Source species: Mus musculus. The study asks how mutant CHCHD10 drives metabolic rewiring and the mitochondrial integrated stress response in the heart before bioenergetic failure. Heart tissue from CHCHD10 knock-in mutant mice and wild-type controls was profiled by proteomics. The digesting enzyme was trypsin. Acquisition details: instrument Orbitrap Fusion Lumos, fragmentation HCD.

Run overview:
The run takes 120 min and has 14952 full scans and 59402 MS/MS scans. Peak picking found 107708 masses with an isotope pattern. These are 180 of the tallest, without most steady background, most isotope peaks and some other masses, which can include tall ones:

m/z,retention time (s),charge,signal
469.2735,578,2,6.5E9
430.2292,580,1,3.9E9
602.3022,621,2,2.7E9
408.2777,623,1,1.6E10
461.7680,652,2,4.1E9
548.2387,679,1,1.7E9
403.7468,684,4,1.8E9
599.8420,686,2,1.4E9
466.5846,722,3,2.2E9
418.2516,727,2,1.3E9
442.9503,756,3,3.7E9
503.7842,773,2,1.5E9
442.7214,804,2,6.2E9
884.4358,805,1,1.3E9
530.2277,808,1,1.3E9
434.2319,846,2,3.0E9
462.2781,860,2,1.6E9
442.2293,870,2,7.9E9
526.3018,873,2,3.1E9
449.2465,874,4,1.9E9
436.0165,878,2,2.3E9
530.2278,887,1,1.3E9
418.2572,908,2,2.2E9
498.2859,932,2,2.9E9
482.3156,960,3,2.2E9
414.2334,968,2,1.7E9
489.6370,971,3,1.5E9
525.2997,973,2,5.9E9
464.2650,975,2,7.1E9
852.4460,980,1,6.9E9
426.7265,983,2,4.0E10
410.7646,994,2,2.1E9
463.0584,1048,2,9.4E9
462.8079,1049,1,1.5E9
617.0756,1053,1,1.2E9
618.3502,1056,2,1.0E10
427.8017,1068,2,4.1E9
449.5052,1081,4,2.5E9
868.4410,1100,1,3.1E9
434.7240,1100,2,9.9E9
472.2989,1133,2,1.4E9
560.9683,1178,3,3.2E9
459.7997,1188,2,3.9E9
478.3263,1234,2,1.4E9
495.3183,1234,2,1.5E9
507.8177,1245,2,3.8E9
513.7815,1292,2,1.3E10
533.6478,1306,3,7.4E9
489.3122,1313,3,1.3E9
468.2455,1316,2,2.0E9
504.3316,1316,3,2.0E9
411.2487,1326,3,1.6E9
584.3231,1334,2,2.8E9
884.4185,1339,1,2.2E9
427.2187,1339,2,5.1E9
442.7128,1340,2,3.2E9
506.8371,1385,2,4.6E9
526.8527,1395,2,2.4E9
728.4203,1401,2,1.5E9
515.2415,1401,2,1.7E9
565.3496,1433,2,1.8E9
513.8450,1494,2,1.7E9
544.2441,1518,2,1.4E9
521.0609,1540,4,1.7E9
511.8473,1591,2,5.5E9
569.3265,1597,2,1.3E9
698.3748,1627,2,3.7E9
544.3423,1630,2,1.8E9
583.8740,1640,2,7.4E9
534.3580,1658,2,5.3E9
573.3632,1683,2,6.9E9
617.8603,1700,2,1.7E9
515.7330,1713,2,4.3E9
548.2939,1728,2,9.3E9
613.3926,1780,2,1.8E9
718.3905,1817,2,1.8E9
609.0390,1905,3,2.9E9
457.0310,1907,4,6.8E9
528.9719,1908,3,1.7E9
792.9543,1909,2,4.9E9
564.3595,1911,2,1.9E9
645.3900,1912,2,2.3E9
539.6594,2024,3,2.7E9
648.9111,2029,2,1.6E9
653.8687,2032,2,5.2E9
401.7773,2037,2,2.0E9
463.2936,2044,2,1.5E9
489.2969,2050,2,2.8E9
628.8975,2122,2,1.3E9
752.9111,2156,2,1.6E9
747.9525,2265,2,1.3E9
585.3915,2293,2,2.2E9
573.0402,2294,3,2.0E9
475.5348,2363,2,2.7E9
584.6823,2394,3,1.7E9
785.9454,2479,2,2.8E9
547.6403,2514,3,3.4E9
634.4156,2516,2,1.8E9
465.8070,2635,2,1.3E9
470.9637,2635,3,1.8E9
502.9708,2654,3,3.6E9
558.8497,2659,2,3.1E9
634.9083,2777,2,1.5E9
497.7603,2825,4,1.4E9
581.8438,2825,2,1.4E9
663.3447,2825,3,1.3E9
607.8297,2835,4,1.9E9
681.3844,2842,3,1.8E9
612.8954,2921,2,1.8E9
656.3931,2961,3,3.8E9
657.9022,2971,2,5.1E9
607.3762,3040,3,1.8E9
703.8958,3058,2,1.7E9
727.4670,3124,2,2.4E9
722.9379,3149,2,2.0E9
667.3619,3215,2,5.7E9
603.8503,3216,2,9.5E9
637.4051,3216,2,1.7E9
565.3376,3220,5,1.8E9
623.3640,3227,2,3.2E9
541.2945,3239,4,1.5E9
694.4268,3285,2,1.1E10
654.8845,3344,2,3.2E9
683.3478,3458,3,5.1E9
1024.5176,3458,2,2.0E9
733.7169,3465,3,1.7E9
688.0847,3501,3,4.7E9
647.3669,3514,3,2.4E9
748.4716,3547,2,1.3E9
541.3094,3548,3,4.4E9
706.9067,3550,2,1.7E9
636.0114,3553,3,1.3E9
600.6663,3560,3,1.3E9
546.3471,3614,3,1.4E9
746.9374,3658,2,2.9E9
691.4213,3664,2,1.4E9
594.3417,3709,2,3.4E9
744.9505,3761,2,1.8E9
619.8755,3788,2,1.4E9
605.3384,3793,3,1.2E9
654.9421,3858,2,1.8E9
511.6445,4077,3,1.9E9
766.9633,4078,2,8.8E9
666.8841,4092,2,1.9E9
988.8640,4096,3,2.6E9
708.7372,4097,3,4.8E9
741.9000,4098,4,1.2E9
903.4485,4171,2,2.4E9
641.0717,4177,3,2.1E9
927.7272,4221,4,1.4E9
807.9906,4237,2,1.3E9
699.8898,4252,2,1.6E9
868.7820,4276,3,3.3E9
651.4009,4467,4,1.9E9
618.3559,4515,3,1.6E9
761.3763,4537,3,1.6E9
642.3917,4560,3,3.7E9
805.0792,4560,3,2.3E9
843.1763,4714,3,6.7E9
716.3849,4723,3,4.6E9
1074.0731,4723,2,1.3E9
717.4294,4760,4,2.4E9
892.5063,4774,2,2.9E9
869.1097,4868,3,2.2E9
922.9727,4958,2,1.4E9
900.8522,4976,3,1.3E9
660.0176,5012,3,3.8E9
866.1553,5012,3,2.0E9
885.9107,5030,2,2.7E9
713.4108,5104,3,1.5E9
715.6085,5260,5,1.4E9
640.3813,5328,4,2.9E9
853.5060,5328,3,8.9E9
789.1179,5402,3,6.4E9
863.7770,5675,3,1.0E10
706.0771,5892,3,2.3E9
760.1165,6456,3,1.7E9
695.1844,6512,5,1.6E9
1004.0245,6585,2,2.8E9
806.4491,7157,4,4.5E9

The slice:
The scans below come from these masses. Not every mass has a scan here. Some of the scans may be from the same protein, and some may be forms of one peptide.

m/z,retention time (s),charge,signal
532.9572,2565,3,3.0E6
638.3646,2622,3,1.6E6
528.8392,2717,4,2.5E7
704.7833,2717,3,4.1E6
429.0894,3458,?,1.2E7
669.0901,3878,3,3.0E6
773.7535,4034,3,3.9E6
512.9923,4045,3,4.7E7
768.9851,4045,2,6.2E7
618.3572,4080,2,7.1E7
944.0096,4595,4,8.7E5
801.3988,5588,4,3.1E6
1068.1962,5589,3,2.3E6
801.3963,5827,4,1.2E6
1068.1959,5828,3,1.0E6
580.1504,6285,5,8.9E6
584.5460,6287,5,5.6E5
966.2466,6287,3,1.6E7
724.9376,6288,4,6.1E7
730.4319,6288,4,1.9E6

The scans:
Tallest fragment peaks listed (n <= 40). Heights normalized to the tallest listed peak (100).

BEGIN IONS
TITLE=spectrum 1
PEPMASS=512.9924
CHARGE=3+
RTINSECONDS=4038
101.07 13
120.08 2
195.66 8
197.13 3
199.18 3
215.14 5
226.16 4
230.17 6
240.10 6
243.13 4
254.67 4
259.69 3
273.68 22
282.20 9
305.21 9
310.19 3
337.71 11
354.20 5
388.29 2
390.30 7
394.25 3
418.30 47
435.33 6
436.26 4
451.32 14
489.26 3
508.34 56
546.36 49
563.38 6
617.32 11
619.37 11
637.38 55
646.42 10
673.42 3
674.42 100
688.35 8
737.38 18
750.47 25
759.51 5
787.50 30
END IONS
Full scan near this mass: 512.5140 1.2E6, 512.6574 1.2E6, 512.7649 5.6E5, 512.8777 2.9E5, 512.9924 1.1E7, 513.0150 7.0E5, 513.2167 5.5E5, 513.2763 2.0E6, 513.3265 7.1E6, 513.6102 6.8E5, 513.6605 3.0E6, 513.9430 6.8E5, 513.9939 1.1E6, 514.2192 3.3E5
Possible sequences:
  [TMTpro]-IQQIIEGK[TMTpro]	99%
Annotated peaks: [(451.32, "y1"), (226.16, "y1++"), (508.34, "y2"), (254.67, "y2++"), (637.38, "y3"), (750.47, "y4"), (418.30, "b1"), (546.36, "b2"), (674.42, "b3"), (787.50, "b4"), (619.37, "y3-H2O"), (310.19, "y3-H2O++"), (390.30, "a1"), (646.42, "a3"), (759.51, "a4"), (215.14, "internal-IE-CO"), (243.13, "internal-IE"), (101.07, "imm. Q"), (305.21, "tag ion")]

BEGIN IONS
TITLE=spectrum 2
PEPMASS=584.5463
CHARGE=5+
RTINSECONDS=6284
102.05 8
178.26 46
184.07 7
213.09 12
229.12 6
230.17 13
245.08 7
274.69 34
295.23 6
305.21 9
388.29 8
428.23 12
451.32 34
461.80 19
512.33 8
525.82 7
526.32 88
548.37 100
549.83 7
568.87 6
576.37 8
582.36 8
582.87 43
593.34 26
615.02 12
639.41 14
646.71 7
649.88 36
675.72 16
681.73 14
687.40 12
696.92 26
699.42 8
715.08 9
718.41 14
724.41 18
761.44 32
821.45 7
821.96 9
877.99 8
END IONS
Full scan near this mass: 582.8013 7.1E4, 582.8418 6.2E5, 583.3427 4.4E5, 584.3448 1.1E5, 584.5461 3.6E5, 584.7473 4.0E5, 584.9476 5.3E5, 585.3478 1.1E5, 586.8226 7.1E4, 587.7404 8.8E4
Possible sequences: not identified

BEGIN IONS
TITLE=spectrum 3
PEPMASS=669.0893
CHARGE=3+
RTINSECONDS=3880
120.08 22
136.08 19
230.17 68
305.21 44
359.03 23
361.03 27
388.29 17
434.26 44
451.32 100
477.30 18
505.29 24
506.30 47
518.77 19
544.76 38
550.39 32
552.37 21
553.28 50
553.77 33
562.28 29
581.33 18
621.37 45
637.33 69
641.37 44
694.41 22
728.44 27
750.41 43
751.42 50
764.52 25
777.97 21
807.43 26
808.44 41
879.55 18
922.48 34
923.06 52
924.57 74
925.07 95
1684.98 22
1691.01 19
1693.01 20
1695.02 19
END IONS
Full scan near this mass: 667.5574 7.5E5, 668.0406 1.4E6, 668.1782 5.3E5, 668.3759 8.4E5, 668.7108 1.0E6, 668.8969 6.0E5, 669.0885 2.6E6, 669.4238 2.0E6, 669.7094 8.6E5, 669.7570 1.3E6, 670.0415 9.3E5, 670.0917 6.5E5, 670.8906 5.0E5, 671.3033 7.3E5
Possible sequences:
  [TMTpro]-EFIK[TMTpro]DTLVK[TMTpro]	99%
Annotated peaks: [(451.32, "y1"), (550.39, "y2"), (764.52, "y4"), (879.55, "y5"), (434.26, "b1"), (581.33, "b2"), (694.41, "b3"), (621.37, "b5++"), (728.44, "b7++"), (777.97, "b8++"), (120.08, "imm. F"), (305.21, "tag ion")]

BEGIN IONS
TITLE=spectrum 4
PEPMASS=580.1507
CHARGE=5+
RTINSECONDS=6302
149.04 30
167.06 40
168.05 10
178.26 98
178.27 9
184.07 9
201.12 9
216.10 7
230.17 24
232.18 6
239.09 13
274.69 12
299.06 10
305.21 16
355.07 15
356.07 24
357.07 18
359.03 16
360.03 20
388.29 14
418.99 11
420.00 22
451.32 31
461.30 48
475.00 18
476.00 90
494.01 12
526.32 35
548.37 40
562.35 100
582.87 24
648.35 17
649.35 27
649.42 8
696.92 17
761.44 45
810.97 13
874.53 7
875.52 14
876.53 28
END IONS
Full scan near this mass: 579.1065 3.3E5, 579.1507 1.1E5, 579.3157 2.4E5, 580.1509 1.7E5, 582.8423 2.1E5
Possible sequences:
  [TMTpro]-AK[TMTpro]NEILDEVISLSQVTPK[TMTpro]	90%
Annotated peaks: [(451.32, "y1"), (548.37, "y2"), (274.69, "y2++"), (649.42, "y3"), (526.32, "b4++"), (582.87, "b5++"), (696.92, "b7++"), (761.44, "b8++"), (810.97, "b9++"), (305.21, "tag ion")]

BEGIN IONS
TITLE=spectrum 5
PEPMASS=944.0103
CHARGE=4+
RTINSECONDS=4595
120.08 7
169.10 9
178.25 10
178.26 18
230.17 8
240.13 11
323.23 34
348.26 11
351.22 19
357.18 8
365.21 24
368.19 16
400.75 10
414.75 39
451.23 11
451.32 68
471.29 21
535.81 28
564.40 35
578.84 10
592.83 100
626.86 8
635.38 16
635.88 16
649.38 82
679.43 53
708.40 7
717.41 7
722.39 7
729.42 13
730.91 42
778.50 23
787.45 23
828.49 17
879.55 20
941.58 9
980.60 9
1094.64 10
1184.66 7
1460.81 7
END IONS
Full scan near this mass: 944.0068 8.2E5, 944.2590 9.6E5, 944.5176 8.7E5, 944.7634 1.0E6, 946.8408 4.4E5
Possible sequences:
  [TMTpro]-VSTHVIENIYLPAAQTMNSGTFNTTVDIK[TMTpro]	99%
Annotated peaks: [(451.32, "y1"), (564.40, "y2"), (679.43, "y3"), (778.50, "y4"), (879.55, "y5"), (980.60, "y6"), (1094.64, "y7"), (729.42, "b4"), (365.21, "b4++"), (828.49, "b5"), (414.75, "b5++"), (941.58, "b6"), (471.29, "b6++"), (535.81, "b7++"), (1184.66, "b8"), (592.83, "b8++"), (649.38, "b9++"), (1460.81, "b10"), (730.91, "b10++"), (787.45, "b11++"), (722.39, "b10-NH3++"), (169.10, "internal-PA"), (240.13, "internal-PAA"), (357.18, "internal-IEN"), (368.19, "internal-PAAQ"), (120.08, "imm. F")]

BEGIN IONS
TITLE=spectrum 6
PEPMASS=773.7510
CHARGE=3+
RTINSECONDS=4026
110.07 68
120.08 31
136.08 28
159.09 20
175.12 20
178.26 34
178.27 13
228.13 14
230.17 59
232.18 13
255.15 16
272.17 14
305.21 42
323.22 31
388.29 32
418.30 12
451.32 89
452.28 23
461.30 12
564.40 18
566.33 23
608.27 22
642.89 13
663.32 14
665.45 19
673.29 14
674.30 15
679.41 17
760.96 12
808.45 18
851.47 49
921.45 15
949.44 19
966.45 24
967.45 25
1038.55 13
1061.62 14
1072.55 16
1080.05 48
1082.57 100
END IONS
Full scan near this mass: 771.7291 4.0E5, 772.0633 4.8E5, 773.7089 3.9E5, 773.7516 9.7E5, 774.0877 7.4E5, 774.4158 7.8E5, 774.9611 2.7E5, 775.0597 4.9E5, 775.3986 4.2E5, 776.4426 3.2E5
Possible sequences:
  [TMTpro]-FNLETEWK[TMTpro]NNYPR	99%
Annotated peaks: [(175.12, "y1"), (272.17, "y2"), (663.32, "y5"), (452.28, "b1"), (566.33, "b2"), (679.41, "b3"), (808.45, "b4"), (1038.55, "b6"), (255.15, "y2-NH3"), (120.08, "imm. F"), (136.08, "imm. Y"), (159.09, "imm. W"), (305.21, "tag ion")]

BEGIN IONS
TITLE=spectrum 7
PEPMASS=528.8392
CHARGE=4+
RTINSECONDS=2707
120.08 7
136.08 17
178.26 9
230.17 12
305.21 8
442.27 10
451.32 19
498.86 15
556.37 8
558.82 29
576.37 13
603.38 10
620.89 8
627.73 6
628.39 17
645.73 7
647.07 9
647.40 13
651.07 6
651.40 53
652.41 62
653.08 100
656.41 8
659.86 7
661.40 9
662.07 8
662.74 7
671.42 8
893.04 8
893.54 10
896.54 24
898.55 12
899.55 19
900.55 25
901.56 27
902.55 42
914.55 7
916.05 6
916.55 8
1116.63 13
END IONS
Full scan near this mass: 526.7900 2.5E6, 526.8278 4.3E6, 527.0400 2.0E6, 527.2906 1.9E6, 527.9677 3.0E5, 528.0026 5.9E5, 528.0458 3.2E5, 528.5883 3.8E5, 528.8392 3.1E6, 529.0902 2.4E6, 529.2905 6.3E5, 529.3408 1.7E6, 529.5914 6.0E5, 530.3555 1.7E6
Possible sequences:
  [TMTpro]-RVQLAEDLK[TMTpro]K[TMTpro]	99%
Annotated peaks: [(451.32, "y1"), (498.86, "y3++"), (556.37, "y4++"), (620.89, "y5++"), (656.41, "y6++"), (1116.63, "b7"), (558.82, "b7++"), (647.40, "y6-H2O++"), (671.42, "b3-NH3"), (305.21, "tag ion")]

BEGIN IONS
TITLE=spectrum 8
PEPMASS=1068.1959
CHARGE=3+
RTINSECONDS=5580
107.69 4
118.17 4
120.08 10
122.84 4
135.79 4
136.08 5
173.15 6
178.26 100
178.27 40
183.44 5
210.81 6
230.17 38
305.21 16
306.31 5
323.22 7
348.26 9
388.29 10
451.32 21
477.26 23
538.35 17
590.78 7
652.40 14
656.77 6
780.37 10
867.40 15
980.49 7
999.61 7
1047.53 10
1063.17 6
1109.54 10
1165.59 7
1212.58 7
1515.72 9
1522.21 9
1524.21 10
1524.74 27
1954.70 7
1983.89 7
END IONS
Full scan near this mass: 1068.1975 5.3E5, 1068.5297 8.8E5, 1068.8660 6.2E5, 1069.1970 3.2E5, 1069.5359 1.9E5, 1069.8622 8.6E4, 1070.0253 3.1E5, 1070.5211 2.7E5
Possible sequences:
  [TMTpro]-GN[Deamidated]SSESIEAIREYEEEFFQNSK[TMTpro]	90%
Annotated peaks: [(451.32, "y1"), (538.35, "y2"), (652.40, "y3"), (1047.53, "y14++"), (477.26, "b2"), (780.37, "b5"), (867.40, "b6"), (980.49, "b7"), (1109.54, "b8"), (120.08, "imm. F"), (136.08, "imm. Y"), (305.21, "tag ion")]

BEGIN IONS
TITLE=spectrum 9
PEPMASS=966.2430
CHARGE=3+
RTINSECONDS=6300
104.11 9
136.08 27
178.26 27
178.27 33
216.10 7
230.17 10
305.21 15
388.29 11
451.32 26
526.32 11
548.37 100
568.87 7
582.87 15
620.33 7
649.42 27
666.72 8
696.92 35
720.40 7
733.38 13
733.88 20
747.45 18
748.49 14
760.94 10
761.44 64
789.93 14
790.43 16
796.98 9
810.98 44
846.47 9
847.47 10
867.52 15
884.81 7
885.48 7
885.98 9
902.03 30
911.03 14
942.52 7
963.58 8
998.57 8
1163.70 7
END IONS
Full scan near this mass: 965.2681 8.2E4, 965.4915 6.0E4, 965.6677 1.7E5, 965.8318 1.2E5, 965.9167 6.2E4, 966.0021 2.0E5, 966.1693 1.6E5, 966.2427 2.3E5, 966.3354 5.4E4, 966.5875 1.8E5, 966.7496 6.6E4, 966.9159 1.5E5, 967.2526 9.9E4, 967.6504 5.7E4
The same neutral mass as scan 4, in a different charge state and at about the same time. Recurring here: scan 4's b4++, b5++, b7++, b8++, b9++, y1, y2 and y3.
Possible sequences:
  [TMTpro]-AK[TMTpro]NEILDEVISLSQVTPK[TMTpro]	99%
Annotated peaks: [(451.32, "y1"), (548.37, "y2"), (649.42, "y3"), (748.49, "y4"), (963.58, "y6"), (1163.70, "y8"), (526.32, "b4++"), (582.87, "b5++"), (696.92, "b7++"), (761.44, "b8++"), (810.98, "b9++"), (867.52, "b10++"), (911.03, "b11++"), (902.03, "b11-H2O++"), (216.10, "internal-SQ"), (305.21, "tag ion")]

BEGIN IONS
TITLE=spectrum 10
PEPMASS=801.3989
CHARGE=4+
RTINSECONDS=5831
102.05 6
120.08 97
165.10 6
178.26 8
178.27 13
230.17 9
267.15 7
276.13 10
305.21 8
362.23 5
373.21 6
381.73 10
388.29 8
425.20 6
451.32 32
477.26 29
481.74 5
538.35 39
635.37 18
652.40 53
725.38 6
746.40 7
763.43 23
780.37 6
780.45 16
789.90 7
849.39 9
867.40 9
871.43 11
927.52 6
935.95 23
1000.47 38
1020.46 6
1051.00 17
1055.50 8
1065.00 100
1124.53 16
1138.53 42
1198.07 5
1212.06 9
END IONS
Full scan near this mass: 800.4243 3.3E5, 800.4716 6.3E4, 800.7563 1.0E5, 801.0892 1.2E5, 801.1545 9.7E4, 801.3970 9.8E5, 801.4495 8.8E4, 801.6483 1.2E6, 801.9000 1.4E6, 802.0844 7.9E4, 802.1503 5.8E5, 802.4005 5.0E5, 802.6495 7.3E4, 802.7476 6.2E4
Same neutral mass as scan 8, at another charge, but 4 min later. The peaks in common include that scan's b2, b5, b6, y1, y2 and y3.
Possible sequences:
  [TMTpro]-GN[Deamidated]SSESIEAIREYEEEFFQNSK[TMTpro]	99%
Annotated peaks: [(451.32, "y1"), (538.35, "y2"), (652.40, "y3"), (780.45, "y4"), (927.52, "y5"), (362.23, "b1"), (477.26, "b2"), (780.37, "b5"), (867.40, "b6"), (725.38, "b11++"), (789.90, "b12++"), (871.43, "b13++"), (935.95, "b14++"), (1000.47, "b15++"), (1065.00, "b16++"), (1138.53, "b17++"), (1212.06, "b18++"), (635.37, "y3-NH3"), (763.43, "y4-NH3"), (381.73, "y4-H2O++"), (849.39, "b6-H2O"), (276.13, "internal-FQ"), (102.05, "imm. E"), (120.08, "imm. F"), (305.21, "tag ion")]

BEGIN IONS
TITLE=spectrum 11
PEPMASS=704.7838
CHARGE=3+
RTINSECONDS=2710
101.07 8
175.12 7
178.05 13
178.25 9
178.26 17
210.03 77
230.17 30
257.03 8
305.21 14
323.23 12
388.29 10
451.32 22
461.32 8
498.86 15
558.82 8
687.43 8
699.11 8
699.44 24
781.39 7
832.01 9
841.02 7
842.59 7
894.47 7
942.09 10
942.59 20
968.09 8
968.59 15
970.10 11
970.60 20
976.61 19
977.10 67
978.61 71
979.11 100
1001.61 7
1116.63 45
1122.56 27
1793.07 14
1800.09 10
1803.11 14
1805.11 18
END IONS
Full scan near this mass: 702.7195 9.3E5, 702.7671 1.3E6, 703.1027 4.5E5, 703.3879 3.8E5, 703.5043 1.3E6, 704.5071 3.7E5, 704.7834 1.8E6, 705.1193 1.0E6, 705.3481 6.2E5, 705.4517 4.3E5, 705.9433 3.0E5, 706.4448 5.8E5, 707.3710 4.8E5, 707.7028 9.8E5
Same neutral mass as scan 7, at another charge and at about the same time. Shared peaks include scan 7's b7, b7++, y1 and y3++.
Possible sequences:
  [TMTpro]-RVQLAEDLK[TMTpro]K[TMTpro]	90%
Annotated peaks: [(451.32, "y1"), (498.86, "y3++"), (461.32, "b1"), (1001.61, "b6"), (1116.63, "b7"), (558.82, "b7++"), (699.11, "p-NH3+++"), (101.07, "imm. Q"), (305.21, "tag ion")]

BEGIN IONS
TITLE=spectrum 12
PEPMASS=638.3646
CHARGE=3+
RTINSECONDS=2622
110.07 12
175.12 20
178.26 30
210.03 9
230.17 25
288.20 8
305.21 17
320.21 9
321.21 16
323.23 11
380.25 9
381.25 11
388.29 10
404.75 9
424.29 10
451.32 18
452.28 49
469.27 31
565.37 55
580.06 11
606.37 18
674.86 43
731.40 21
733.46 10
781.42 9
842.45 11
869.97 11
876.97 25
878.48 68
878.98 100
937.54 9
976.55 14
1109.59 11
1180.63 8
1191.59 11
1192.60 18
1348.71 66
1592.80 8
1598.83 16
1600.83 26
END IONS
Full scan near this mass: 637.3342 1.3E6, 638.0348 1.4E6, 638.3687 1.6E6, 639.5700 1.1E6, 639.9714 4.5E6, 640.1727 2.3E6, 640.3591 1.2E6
Possible sequences:
  [TMTpro]-FLPAAGDENSK[TMTpro]R	99%
Annotated peaks: [(175.12, "y1"), (404.75, "y4++"), (937.54, "y5"), (469.27, "y5++"), (1109.59, "y7"), (1180.63, "y8"), (1348.71, "y10"), (674.86, "y10++"), (731.40, "y11++"), (452.28, "b1"), (565.37, "b2"), (733.46, "b4"), (976.55, "b7"), (424.29, "a1"), (305.21, "tag ion")]

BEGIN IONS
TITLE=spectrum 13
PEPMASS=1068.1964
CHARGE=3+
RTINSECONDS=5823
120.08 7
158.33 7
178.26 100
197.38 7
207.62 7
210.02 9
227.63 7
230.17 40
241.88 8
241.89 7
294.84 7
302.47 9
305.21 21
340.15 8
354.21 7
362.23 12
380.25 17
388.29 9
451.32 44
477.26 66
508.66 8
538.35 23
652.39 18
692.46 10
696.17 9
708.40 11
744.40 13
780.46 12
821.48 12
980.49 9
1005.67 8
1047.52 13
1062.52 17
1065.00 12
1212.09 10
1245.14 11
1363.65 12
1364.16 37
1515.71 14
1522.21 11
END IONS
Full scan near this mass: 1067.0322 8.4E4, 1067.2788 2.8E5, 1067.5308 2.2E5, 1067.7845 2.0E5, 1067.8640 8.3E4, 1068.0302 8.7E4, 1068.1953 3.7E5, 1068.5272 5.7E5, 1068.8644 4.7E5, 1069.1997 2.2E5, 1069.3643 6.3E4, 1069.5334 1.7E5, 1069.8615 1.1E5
The same neutral mass as scan 10, at another charge and at about the same time. Recurring here: that scan's b1, b2, b16++, b18++, y1, y2, y3 and y4.
Possible sequences:
  [TMTpro]-GN[Deamidated]SSESIEAIREYEEEFFQNSK[TMTpro]	90%
Annotated peaks: [(451.32, "y1"), (538.35, "y2"), (652.39, "y3"), (780.46, "y4"), (1047.52, "y14++"), (1363.65, "y20++"), (362.23, "b1"), (477.26, "b2"), (980.49, "b7"), (1065.00, "b16++"), (1212.09, "b18++"), (1062.52, "p-NH3+++"), (120.08, "imm. F"), (305.21, "tag ion")]

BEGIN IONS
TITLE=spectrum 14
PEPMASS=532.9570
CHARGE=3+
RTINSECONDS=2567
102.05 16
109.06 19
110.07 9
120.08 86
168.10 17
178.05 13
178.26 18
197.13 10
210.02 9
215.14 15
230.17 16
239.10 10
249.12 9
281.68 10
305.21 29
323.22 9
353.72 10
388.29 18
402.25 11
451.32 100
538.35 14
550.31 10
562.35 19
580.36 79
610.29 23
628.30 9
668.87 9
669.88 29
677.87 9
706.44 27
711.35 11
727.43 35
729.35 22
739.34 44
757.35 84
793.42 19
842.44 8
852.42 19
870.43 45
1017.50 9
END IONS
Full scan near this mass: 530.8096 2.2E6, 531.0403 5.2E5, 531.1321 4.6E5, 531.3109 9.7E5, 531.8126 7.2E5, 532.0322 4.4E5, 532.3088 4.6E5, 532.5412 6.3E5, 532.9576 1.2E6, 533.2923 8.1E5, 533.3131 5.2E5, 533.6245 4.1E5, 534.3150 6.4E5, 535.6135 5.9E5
Possible sequences:
  ELDRNELFEK[TMTpro]	99%
Annotated peaks: [(451.32, "y1"), (580.36, "y2"), (727.43, "y3"), (677.87, "y8++"), (628.30, "b5"), (757.35, "b6"), (870.43, "b7"), (1017.50, "b8"), (562.35, "y2-H2O"), (281.68, "y2-H2O++"), (249.12, "b4-NH3++"), (610.29, "b5-H2O"), (739.34, "b6-H2O"), (852.42, "b7-H2O"), (102.05, "a1"), (215.14, "a2"), (729.35, "a6"), (842.44, "a7"), (120.08, "imm. F"), (305.21, "tag ion")]

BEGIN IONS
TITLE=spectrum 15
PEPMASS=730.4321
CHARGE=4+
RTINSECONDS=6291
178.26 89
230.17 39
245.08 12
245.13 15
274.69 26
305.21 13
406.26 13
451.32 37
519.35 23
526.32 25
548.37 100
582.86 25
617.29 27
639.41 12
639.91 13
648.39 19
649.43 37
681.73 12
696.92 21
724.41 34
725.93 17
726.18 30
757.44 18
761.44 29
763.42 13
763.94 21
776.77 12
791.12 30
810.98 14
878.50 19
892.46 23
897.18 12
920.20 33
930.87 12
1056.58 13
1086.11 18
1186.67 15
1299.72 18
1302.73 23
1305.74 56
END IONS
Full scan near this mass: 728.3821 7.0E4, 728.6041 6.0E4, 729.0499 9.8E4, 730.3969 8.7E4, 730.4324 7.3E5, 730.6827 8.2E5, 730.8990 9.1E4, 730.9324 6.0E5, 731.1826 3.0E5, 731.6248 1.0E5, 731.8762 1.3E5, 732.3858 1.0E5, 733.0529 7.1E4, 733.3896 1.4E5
Possible sequences: none found

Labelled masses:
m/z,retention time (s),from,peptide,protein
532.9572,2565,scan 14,ELDRNELFEK[TMTpro],Opa1
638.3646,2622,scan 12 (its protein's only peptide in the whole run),[TMTpro]-FLPAAGDENSK[TMTpro]R,Nop2 (rests on one peptide)
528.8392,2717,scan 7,[TMTpro]-RVQLAEDLK[TMTpro]K[TMTpro],Opa1
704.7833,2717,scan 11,[TMTpro]-RVQLAEDLK[TMTpro]K[TMTpro],Opa1
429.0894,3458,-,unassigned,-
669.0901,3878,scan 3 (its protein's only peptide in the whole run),[TMTpro]-EFIK[TMTpro]DTLVK[TMTpro],Tom1l1 (rests on one peptide)
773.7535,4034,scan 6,[TMTpro]-FNLETEWK[TMTpro]NNYPR,Opa1
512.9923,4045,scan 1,[TMTpro]-IQQIIEGK[TMTpro],Opa1
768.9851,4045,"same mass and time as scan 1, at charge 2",[TMTpro]-IQQIIEGK[TMTpro],Opa1
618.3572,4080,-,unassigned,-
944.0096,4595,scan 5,[TMTpro]-VSTHVIENIYLPAAQTMNSGTFNTTVDIK[TMTpro],Opa1
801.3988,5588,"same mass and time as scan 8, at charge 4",[TMTpro]-GN[Deamidated]SSESIEAIREYEEEFFQNSK[TMTpro],Opa1
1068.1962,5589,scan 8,[TMTpro]-GN[Deamidated]SSESIEAIREYEEEFFQNSK[TMTpro],Opa1
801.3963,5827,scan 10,[TMTpro]-GN[Deamidated]SSESIEAIREYEEEFFQNSK[TMTpro],Opa1
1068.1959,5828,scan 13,[TMTpro]-GN[Deamidated]SSESIEAIREYEEEFFQNSK[TMTpro],Opa1
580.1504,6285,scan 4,[TMTpro]-AK[TMTpro]NEILDEVISLSQVTPK[TMTpro],Opa1
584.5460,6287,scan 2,unassigned,-
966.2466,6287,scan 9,[TMTpro]-AK[TMTpro]NEILDEVISLSQVTPK[TMTpro],Opa1
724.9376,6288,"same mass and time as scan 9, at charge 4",[TMTpro]-AK[TMTpro]NEILDEVISLSQVTPK[TMTpro],Opa1
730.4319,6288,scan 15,unassigned,-

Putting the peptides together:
- Scans 1, 4, 5, 6, 7, 8, 9, 10, 11, 13 and 14: 7 peptides of Dynamin-like GTPase OPA1, mitochondrial (Opa1, P58281). These scans cover residues 482-489, 506-527, 572-584, 587-614, 628-656 and 932-941 of its 960 residues.